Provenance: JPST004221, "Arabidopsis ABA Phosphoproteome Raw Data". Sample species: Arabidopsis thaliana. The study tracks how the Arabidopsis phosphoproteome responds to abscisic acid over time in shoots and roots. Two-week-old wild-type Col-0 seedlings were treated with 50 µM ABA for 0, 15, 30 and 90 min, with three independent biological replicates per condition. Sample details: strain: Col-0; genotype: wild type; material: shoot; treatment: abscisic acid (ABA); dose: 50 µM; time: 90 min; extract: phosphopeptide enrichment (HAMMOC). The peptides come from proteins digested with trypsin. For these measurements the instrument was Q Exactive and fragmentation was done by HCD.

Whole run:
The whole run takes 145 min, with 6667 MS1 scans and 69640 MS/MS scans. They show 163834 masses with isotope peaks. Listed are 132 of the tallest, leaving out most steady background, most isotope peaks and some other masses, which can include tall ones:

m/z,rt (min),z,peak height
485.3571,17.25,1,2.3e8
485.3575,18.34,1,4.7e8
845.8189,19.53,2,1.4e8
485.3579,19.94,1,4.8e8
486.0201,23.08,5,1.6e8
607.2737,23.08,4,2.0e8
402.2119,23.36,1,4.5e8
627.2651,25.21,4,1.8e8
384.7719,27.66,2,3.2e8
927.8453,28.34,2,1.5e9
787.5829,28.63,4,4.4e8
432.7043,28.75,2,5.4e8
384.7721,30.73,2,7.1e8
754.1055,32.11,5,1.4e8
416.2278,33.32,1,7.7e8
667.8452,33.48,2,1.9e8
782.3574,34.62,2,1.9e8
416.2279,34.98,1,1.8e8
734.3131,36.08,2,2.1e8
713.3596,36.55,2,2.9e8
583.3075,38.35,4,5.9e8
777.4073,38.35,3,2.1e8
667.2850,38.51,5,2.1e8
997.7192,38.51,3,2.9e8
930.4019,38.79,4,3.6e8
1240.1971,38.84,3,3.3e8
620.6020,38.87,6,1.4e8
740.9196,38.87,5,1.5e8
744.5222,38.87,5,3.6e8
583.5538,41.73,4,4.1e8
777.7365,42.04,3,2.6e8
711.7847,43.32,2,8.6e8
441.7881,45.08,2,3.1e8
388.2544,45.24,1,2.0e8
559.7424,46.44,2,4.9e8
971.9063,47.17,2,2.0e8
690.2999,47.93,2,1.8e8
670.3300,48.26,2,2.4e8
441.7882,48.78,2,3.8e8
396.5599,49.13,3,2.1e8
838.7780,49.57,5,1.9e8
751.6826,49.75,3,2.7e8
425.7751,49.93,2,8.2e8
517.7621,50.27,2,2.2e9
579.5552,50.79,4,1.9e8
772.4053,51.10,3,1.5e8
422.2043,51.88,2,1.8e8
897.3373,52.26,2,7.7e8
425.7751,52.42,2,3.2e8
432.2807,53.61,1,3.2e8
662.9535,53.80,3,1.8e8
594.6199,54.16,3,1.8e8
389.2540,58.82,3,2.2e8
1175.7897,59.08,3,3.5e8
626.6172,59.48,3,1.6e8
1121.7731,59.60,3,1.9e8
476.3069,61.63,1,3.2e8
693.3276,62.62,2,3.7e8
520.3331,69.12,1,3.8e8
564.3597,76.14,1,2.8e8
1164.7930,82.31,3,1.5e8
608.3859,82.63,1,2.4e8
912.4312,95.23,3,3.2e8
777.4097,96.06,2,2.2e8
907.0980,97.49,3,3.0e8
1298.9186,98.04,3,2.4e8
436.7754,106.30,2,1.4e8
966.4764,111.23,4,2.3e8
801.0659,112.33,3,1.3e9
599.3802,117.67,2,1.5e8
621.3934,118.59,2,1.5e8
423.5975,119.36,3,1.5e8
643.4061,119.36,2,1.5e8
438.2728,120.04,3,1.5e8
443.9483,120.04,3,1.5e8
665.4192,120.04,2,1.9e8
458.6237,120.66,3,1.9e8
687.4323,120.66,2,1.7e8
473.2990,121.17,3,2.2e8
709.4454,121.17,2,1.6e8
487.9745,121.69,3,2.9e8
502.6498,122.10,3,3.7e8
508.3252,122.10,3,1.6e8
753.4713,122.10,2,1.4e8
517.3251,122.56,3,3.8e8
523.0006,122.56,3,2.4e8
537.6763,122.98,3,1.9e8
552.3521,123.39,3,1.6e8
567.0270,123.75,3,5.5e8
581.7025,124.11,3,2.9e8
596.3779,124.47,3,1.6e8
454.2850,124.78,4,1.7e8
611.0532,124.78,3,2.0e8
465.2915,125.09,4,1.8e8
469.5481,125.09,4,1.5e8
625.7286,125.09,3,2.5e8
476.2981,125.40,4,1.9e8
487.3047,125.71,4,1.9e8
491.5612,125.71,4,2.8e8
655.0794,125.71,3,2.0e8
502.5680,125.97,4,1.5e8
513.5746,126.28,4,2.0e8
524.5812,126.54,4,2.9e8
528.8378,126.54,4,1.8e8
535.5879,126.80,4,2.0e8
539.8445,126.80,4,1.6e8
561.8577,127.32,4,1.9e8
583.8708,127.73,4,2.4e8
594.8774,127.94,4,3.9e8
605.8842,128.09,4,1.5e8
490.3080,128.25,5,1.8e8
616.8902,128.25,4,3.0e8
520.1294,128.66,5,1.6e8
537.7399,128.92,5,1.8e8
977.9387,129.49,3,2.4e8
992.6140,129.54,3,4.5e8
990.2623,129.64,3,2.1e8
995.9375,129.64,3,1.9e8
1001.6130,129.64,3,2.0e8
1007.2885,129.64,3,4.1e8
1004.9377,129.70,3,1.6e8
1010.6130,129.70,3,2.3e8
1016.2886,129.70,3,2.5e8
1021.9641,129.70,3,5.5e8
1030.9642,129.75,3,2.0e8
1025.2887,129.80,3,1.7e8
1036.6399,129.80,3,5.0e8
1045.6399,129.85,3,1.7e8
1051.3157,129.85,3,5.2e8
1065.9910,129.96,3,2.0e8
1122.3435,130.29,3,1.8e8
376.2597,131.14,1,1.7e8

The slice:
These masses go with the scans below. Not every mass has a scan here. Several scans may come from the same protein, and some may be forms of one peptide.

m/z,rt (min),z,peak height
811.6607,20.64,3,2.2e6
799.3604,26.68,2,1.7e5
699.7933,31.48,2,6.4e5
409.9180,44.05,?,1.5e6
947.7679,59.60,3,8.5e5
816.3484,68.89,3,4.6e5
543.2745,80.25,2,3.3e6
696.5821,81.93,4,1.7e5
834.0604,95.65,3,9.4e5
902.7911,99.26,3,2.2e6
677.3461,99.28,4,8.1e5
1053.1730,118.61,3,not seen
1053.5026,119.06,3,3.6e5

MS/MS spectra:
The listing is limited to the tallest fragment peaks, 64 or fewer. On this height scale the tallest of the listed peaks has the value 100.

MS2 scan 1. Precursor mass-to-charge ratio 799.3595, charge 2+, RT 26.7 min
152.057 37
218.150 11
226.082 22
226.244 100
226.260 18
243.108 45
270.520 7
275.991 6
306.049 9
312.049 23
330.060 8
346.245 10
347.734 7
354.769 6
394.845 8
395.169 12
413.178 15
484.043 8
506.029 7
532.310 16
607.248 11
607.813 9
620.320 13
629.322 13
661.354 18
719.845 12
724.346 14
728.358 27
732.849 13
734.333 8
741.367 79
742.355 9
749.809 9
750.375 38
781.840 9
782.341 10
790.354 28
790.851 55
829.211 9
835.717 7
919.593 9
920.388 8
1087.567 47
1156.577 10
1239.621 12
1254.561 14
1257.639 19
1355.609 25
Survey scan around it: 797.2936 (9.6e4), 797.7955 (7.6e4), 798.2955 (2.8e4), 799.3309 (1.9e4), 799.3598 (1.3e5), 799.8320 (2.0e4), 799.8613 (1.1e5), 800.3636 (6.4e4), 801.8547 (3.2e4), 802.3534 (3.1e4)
Fragment matches: 218.150 -> y2; 226.082 -> b2-NH3; 243.108 -> b2; 346.245 -> y3; 413.178 -> b4-H3PO4; 532.310 -> y5; 629.322 -> y12-H3PO4^2; 661.354 -> y6; 750.375 -> prec-H3PO4^2; 790.354 -> prec-H2O^2; 790.851 -> prec-NH3^2; 1087.567 -> y10; 1156.577 -> y11-H3PO4; 1254.561 -> y11; 1257.639 -> y12-H3PO4; 1355.609 -> y12
Interpretation: NQTS[Phospho]PESIEADKAK (very likely)
From: Transcription factor bHLH140 (BHLH140, Q9M041)

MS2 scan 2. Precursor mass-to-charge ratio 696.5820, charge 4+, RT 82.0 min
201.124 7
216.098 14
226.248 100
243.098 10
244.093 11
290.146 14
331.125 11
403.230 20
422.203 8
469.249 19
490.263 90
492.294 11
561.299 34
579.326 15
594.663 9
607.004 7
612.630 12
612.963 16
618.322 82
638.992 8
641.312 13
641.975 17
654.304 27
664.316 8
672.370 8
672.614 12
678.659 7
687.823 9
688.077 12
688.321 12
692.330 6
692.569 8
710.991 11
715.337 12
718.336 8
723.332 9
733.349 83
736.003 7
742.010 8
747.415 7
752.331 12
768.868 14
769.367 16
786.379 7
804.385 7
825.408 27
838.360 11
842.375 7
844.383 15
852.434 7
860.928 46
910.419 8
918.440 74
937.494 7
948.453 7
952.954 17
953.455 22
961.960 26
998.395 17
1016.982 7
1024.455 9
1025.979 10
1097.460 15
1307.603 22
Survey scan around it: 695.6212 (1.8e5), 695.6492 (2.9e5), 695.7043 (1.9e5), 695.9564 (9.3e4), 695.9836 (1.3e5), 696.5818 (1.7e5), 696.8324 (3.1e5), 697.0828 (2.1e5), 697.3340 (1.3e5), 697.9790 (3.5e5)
Fragment matches: 201.124 -> int. SI; 216.098 -> int. SQ; 244.093 -> int. QD; 290.146 -> y2; 331.125 -> int. DSQ; 403.230 -> y3; 422.203 -> y8-H2O^2; 469.249 -> b9^2; 490.263 -> y4; 492.294 -> b5; 561.299 -> y5; 579.326 -> b6; 612.630 -> b17^3; 612.963 -> b17^3 13C; 618.322 -> y6; 692.330 -> prec-NH3^4; 715.337 -> y7-H2O; 733.349 -> y7; 747.415 -> b8; 768.868 -> b14^2; 769.367 -> b14^2 13C; 825.408 -> b15^2; 844.383 -> y8-NH3; 860.928 -> b16^2; 918.440 -> b17^2; 937.494 -> b9; 952.954 -> b18-H2O^2; 953.455 -> b18-H2O^2 13C; 961.960 -> b18^2; 1016.982 -> b19-H2O^2; 1025.979 -> b19^2
Interpretation: IGIAHSPAW[Trp->Kynurenin]FEAHDLADSQDGASIDR (very likely)
From: Beta-glucosidase 23 (BGLU23, Q9SR37)

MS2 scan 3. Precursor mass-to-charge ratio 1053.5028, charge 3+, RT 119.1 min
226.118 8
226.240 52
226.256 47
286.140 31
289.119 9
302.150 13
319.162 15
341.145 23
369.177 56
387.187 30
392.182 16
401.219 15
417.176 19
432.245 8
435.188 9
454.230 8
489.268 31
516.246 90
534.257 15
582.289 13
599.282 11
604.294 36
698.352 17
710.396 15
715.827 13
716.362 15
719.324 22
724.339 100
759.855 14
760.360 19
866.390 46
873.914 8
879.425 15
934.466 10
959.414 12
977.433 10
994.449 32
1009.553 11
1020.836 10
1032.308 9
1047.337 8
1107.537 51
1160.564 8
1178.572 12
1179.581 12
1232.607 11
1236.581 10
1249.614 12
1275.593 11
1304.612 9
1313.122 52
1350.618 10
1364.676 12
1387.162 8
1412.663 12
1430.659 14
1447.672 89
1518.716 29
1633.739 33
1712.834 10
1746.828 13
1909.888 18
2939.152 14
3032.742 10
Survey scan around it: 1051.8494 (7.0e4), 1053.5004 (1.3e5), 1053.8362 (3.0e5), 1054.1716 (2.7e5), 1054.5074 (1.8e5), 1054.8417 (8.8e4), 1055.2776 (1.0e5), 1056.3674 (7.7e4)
Fragment matches: 286.140 -> b3; 302.150 -> int. FPG; 319.162 -> y3; 341.145 -> int. PNE; 369.177 -> b4-H2O; 387.187 -> b4; 392.182 -> int. YLD; 401.219 -> int. PGFV; 432.245 -> y4; 454.230 -> int. PNEL; 489.268 -> y5; 516.246 -> b5-H2O; 534.257 -> b5; 582.289 -> int. PNELQ; 604.294 -> y6; 715.827 -> y13-NH3^2; 719.324 -> y7; 724.339 -> y13^2; 759.855 -> y14^2; 760.360 -> y14^2 13C; 866.390 -> y8; 873.914 -> y16^2; 934.466 -> b9; 994.449 -> y9; 1107.537 -> y10; 1236.581 -> y11; 1249.614 -> b12; 1304.612 -> y24-NH3^2; 1313.122 -> y24^2; 1350.618 -> y12; 1412.663 -> b13; 1447.672 -> y13; 1518.716 -> y14; 1633.739 -> y15; 1746.828 -> y16; 1909.888 -> y17
Interpretation: DAVTFPGFVDTVYLDAPNELQFDN[Deamidated]GLGDK (near certain)
From: glucose-6-phosphate 1-epimerase (At5g66530, Q9FJY6)

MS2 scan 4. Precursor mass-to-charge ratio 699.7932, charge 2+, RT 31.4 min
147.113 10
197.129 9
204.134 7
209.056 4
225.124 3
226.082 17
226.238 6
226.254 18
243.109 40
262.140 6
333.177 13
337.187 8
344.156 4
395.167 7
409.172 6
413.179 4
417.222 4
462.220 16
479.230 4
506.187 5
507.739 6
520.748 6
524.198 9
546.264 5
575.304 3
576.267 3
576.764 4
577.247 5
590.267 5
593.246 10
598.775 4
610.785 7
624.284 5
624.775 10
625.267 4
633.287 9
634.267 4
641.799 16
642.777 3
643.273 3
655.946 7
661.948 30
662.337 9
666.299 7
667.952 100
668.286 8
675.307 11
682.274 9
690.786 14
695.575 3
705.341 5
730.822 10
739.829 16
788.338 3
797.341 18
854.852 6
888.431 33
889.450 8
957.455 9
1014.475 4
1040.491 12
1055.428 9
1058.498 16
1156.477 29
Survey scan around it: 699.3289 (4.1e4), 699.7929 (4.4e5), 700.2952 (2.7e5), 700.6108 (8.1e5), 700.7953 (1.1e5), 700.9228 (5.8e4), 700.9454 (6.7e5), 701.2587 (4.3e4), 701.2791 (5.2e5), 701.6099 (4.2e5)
Compared with scan 1, this peptide measures about 199.13 Da lighter. Recurring here: scan 1's b2. Moved by the same mass: that scan's y3 to 147.113 (y1 here), y5 to 333.177 (y3 here), y6 to 462.220 (y4 here), y10 to 888.431 (y8 here), y11 to 1055.428 (y9 here).
Fragment matches: 147.113 -> y1; 226.082 -> b2-NH3; 243.109 -> b2; 262.140 -> y2; 333.177 -> y3; 344.156 -> b3; 413.179 -> b4-H3PO4; 462.220 -> y4; 479.230 -> y9-H3PO4^2; 575.304 -> y5; 642.777 -> y11^2; 643.273 -> y11^2 13C; 662.337 -> y6; 690.786 -> prec-H2O^2; 888.431 -> y8; 957.455 -> y9-H3PO4; 1055.428 -> y9; 1058.498 -> y10-H3PO4; 1156.477 -> y10
Interpretation: NQTS[Phospho]PESIEADK (near certain)
From: Transcription factor bHLH140 (BHLH140, Q9M041)

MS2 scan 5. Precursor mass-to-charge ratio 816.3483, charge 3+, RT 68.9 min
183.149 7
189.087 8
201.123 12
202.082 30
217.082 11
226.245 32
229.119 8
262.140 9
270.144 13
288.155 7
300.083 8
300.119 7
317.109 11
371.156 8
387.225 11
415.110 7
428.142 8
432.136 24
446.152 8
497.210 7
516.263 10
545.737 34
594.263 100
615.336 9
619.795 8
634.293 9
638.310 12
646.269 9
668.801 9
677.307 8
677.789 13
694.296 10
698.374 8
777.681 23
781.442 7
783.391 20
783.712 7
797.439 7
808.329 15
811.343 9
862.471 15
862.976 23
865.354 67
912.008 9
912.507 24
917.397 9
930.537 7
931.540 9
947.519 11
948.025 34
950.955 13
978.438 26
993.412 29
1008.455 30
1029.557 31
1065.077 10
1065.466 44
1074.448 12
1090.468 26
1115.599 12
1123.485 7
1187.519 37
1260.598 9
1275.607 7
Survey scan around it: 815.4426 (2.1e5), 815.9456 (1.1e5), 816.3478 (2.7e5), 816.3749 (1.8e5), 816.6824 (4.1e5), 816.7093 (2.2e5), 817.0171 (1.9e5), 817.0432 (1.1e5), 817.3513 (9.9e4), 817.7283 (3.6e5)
Fragment matches: 202.082 -> b2; 262.140 -> y2; 300.083 -> b3-NH3; 317.109 -> b3; 415.110 -> b4-NH3; 432.136 -> b4; 638.310 -> y12^2; 694.296 -> y6; 808.329 -> y7; 811.343 -> b15-H2O^2; 865.354 -> y8; 978.438 -> y9; 1008.455 -> y18^2; 1065.466 -> y10; 1074.448 -> b10-H3PO4; 1123.485 -> y20^2; 1275.607 -> y12
Interpretation: SNDDPFNKSS[Phospho]PLSLGNSSEEDK (likely); or SNDDPFNKS[Phospho]SPLSLGNSSEEDK (long shot)
From: VQ motif-containing protein 33 (VQ33, Q9FHZ3)

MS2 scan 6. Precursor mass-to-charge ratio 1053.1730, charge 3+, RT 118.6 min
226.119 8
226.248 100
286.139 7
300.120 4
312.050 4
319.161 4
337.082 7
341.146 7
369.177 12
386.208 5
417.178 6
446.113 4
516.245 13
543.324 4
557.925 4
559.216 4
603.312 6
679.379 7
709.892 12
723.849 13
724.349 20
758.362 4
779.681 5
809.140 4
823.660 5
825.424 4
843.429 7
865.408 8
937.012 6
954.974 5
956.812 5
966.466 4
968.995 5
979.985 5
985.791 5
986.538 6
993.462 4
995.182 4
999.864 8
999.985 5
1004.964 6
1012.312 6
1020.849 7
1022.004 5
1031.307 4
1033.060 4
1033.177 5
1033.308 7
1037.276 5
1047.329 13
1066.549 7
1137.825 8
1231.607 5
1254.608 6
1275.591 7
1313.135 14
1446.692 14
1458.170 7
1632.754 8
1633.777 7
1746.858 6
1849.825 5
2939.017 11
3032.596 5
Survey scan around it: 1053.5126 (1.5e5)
Compared with scan 3, this peptide measures about 0.99 Da lighter. Shared peaks include that scan's b3 and y3. Shifted by that mass, divided by the ion's charge: scan 3's y6 to 603.312, y8 to 865.408, y9 to 993.462, y13 to 1446.692, y13^2 to 723.849.
Fragment matches: 286.139 -> b3; 319.161 -> y3; 369.177 -> b4-H2O; 516.245 -> b5-H2O; 603.312 -> y6; 723.849 -> y13^2; 724.349 -> y13^2 13C; 865.408 -> y8; 993.462 -> y9; 1231.607 -> b12-H2O; 1446.692 -> y13; 1632.754 -> y15
Interpretation: DAVTFPGFVDTVYLDAPNELQFDNGLGDK (very likely)
From: glucose-6-phosphate 1-epimerase (At5g66530, Q9FJY6)

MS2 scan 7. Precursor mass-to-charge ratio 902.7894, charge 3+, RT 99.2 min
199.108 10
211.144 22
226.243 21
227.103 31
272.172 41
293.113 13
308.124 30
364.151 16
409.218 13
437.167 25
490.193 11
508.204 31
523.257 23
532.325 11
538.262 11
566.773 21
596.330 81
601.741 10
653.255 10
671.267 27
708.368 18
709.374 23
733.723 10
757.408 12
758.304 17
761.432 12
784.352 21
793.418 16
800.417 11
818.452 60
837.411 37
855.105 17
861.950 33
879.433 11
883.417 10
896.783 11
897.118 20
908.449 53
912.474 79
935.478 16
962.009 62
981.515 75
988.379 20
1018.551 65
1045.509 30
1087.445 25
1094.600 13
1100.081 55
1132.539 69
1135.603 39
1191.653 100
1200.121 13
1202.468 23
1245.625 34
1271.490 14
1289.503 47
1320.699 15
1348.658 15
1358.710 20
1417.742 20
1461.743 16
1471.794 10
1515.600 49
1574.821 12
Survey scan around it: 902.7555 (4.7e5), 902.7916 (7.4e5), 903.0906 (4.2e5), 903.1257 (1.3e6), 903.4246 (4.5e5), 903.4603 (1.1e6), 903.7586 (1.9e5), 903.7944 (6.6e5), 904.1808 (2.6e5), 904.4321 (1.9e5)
Fragment matches: 293.113 -> int. YE; 308.124 -> b3; 364.151 -> int. YEA; 409.218 -> y3; 437.167 -> b4; 490.193 -> b5-H2O; 508.204 -> b5; 523.257 -> y9^2; 538.262 -> y4; 566.773 -> y10^2; 653.255 -> b6-H2O; 671.267 -> b6; 708.368 -> y6; 784.352 -> b7; 793.418 -> y14^2; 800.417 -> y21^3; 837.411 -> y7; 861.950 -> y15^2; 883.417 -> b8; 896.783 -> prec-H2O^3; 897.118 -> prec-NH3^3; 908.449 -> y8; 912.474 -> y16^2; 935.478 -> b17^2; 962.009 -> y17^2; 1018.551 -> y18^2; 1045.509 -> y9; 1100.081 -> y19^2; 1132.539 -> y10; 1135.603 -> y20^2; 1200.121 -> y21^2; 1245.625 -> y11; 1348.658 -> b12; 1358.710 -> y12; 1461.743 -> b13; 1471.794 -> y13; 1574.821 -> b14
Interpretation: SGYEAYLVTHNLLISHAEAVEAYR (near certain)
From: Beta-glucosidase 23 (BGLU23, Q9SR37)
Looks chimeric with: NDNSHGTNFVDSPEPIYGTQFLPR, charge 3, m/z 902.43; its peaks: 272.172 -> y2; 532.325 -> y4; 761.432 -> y6; 818.452 -> y7; 981.515 -> y8; 1094.600 -> y9; 1191.653 -> y10; 1320.699 -> y11; 1417.742 -> y12

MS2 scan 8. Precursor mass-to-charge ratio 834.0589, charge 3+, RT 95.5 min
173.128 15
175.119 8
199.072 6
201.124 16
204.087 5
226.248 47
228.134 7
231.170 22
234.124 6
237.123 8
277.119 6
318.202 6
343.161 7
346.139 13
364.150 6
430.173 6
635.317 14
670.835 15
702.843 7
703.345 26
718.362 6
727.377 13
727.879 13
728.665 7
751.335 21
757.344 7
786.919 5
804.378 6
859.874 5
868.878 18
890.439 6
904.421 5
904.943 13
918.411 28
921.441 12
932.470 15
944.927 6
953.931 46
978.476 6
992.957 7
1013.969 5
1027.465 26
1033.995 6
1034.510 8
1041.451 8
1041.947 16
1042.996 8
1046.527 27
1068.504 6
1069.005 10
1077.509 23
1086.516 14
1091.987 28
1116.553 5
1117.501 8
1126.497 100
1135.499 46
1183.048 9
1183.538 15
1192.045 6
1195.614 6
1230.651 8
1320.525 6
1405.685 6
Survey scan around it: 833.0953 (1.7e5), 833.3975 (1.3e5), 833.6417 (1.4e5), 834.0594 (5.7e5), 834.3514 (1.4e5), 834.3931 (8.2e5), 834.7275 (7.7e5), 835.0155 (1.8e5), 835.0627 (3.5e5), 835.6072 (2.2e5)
Fragment matches: 173.128 -> int. SL-CO; 201.124 -> int. SL; 228.134 -> b3; 231.170 -> y2; 277.119 -> int. FE; 318.202 -> y3; 343.161 -> b4; 346.139 -> int. FES-H2O; 364.150 -> int. FES; 804.378 -> b9; 859.874 -> b17-H2O^2; 868.878 -> b17^2; 904.943 -> b19-H3PO4^2; 918.411 -> b18^2; 932.470 -> b10; 944.927 -> b19-H2O^2; 953.931 -> b19^2; 978.476 -> b20-H3PO4^2; 1027.465 -> b20^2; 1042.996 -> b21-H3PO4^2; 1086.516 -> b22-H3PO4^2; 1091.987 -> b21^2; 1116.553 -> b12; 1126.497 -> b22-H2O^2; 1135.499 -> b22^2; 1183.048 -> b23-H2O^2; 1183.538 -> b23-NH3^2; 1192.045 -> b23^2
Interpretation: GLGDSSSSLKPSSS[Phospho]HTQVAFESIV (long shot); or GLGDSSSSLKPSS[Phospho]SHTQVAFESIV (long shot); or GLGDSSSSLKPSSSHT[Phospho]QVAFESIV (long shot); or GLGDSSSSLKPS[Phospho]SSHTQVAFESIV (long shot)
From: Probable alpha,alpha-trehalose-phosphate synthase [UDP-forming] 8 (TPS8, Q0WUI9)

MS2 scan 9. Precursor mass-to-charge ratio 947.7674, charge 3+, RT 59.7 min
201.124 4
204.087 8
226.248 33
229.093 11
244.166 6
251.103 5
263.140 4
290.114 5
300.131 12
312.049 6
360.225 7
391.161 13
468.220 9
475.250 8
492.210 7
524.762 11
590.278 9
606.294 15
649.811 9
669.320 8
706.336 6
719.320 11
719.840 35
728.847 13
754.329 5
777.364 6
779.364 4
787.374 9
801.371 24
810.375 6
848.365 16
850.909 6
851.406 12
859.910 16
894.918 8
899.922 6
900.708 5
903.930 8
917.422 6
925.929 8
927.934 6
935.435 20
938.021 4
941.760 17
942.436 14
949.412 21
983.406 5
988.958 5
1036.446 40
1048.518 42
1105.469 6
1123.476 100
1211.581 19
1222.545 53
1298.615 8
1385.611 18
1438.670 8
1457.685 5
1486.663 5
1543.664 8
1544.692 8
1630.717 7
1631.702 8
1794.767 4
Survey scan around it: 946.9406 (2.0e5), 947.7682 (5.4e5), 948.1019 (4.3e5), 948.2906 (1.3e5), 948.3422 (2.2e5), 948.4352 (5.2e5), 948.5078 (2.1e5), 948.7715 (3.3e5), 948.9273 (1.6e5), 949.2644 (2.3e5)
Fragment matches: 229.093 -> b2; 251.103 -> int. YS; 263.140 -> int. YV; 300.131 -> b3; 360.225 -> y3; 468.220 -> b5; 475.250 -> y4; 524.762 -> b11^2; 590.278 -> y5; 606.294 -> b12^2; 649.811 -> b13^2; 669.320 -> b14-H2O^2; 719.320 -> y6; 719.840 -> b15-H2O^2; 728.847 -> b15^2; 777.364 -> b8; 801.371 -> b16-H2O^2; 810.375 -> b16^2; 848.365 -> y7; 850.909 -> b17-H2O^2; 851.406 -> b17-NH3^2; 859.910 -> b17^2; 894.918 -> b18-NH3^2; 917.422 -> b10-H2O; 935.435 -> b10; 941.760 -> prec-H2O^3; 949.412 -> y8; 988.958 -> b20-NH3^2; 1036.446 -> y9; 1048.518 -> b11; 1105.469 -> y10-H2O; 1123.476 -> y10; 1211.581 -> b12; 1222.545 -> y11; 1298.615 -> b13; 1385.611 -> y12; 1438.670 -> b15-H2O; 1486.663 -> y13; 1543.664 -> y14; 1630.717 -> y15
Interpretation: NNAPAHTASAIYSGTYVSSTEEDDNVK (near certain)
From: RNA polymerase subunit (Q8LD68)

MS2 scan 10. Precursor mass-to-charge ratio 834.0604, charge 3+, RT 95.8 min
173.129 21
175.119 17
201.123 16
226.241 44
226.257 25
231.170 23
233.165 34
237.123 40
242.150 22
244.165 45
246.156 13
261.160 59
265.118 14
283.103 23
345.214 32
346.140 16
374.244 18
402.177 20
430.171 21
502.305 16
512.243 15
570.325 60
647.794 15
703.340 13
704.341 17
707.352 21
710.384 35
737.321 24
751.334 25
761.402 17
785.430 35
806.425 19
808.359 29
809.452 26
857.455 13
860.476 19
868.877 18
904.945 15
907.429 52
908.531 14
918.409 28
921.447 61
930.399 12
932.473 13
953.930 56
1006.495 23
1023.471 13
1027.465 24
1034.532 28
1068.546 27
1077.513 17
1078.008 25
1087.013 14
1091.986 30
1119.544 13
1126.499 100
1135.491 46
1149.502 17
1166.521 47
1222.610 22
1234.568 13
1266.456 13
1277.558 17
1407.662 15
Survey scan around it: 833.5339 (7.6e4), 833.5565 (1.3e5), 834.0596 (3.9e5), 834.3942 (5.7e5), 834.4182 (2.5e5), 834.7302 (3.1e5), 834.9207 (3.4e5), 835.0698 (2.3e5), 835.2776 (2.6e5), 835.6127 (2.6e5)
Fragment matches: 231.170 -> y2; 868.877 -> b17^2; 904.945 -> b19-H3PO4^2; 918.409 -> b18^2; 932.473 -> b10; 953.930 -> b19^2; 1027.465 -> b20^2; 1091.986 -> b21^2; 1126.499 -> b22-H2O^2
Interpretation: GLGDSSSSLKPS[Phospho]SSHTQVAFESIV (long shot); or GLGDSSSSLKPSS[Phospho]SHTQVAFESIV (long shot); or GLGDSSSSLKPSSS[Phospho]HTQVAFESIV (long shot); or GLGDS[Phospho]SSSLKPSSSHTQVAFESIV (long shot)
From: Probable alpha,alpha-trehalose-phosphate synthase [UDP-forming] 8 (TPS8, Q0WUI9), if the peptide is right

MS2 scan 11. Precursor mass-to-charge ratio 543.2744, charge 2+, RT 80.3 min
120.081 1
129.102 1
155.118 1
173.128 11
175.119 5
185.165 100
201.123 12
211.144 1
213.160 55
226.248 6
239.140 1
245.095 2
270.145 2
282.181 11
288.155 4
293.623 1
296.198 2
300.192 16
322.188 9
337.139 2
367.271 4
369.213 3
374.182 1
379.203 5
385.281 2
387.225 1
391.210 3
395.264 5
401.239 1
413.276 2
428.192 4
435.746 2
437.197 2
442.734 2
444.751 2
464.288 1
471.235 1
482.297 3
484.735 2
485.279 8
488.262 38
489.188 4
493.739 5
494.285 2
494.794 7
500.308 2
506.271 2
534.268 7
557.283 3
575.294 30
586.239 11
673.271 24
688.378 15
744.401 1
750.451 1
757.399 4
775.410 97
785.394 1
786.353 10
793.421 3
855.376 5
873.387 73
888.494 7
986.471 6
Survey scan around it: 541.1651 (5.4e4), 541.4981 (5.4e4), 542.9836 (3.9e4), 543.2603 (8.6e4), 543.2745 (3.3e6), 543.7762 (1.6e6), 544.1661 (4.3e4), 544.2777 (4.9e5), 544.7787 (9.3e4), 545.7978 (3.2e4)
Fragment matches: 120.081 -> immonium F; 173.128 -> int. LS-CO; 175.119 -> y1; 185.165 -> a2; 201.123 -> int. LS; 213.160 -> b2; 270.145 -> int. SLS-H2O; 282.181 -> b3-H2O; 288.155 -> int. SLS; 293.623 -> y4^2; 300.192 -> b3; 322.188 -> y2; 337.139 -> y5^2; 385.281 -> a4; 391.210 -> y3-H3PO4; 395.264 -> b4-H2O; 401.239 -> int. LSLS; 413.276 -> b4; 428.192 -> y7-H2O^2; 437.197 -> y7^2; 444.751 -> y8-H3PO4^2; 482.297 -> b5-H2O; 484.735 -> y8-H2O^2; 488.262 -> y4-H3PO4; 489.188 -> y3; 493.739 -> y8^2; 494.285 -> prec-H3PO4^2; 500.308 -> b5; 534.268 -> prec-H2O^2; 575.294 -> y5-H3PO4; 586.239 -> y4; 673.271 -> y5; 688.378 -> y6-H3PO4; 775.410 -> y7-H3PO4; 786.353 -> y6; 855.376 -> y7-H2O; 873.387 -> y7; 888.494 -> y8-H3PO4; 986.471 -> y8
Interpretation: VLSLSPS[Phospho]FR (near certain)
From: Probable alpha,alpha-trehalose-phosphate synthase [UDP-forming] 8 (TPS8, Q0WUI9) (or a close relative)

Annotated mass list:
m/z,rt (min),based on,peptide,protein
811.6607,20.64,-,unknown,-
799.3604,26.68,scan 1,NQTS[Phospho]PESIEADKAK,BHLH140
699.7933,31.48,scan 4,NQTS[Phospho]PESIEADK,BHLH140
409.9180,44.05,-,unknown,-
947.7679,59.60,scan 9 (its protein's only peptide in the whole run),NNAPAHTASAIYSGTYVSSTEEDDNVK,RNA polymerase subunit (Q8LD68) (rests on one peptide)
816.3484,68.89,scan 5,SNDDPFNKSS[Phospho]PLSLGNSSEEDK (site uncertain),VQ33
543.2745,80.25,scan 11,VLSLSPS[Phospho]FR,TPS8 (or a close relative)
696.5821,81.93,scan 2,IGIAHSPAW[Trp->Kynurenin]FEAHDLADSQDGASIDR,BGLU23
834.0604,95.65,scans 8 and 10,GLGDSSSSLKPSSS[Phospho]HTQVAFESIV (site uncertain),TPS8
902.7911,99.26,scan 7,SGYEAYLVTHNLLISHAEAVEAYR,BGLU23
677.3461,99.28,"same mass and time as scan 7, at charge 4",SGYEAYLVTHNLLISHAEAVEAYR,BGLU23
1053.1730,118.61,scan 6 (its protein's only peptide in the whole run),DAVTFPGFVDTVYLDAPNELQFDNGLGDK,glucose-6-phosphate 1-epimerase (Q9FJY6) (rests on one peptide)
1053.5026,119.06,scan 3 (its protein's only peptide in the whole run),DAVTFPGFVDTVYLDAPNELQFDN[Deamidated]GLGDK,glucose-6-phosphate 1-epimerase (Q9FJY6) (rests on one peptide)

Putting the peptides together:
- Scans 1 and 4: 2 peptides of Transcription factor bHLH140 (BHLH140, Q9M041). These scans cover residues 213-226 of its 912 residues.
- Scans 2 and 7: 2 peptides of Beta-glucosidase 23 (BGLU23, Q9SR37). These scans cover residues 235-258 and 268-293 of its 524 residues.
- Scans 8 and 11: 2 peptides of Probable alpha,alpha-trehalose-phosphate synthase [UDP-forming] 8 (TPS8, Q0WUI9). These scans cover residues 562-570 and 833-856 of its 856 residues. 1 of the peptides could also come from a close relative. Scan 10 may belong here too.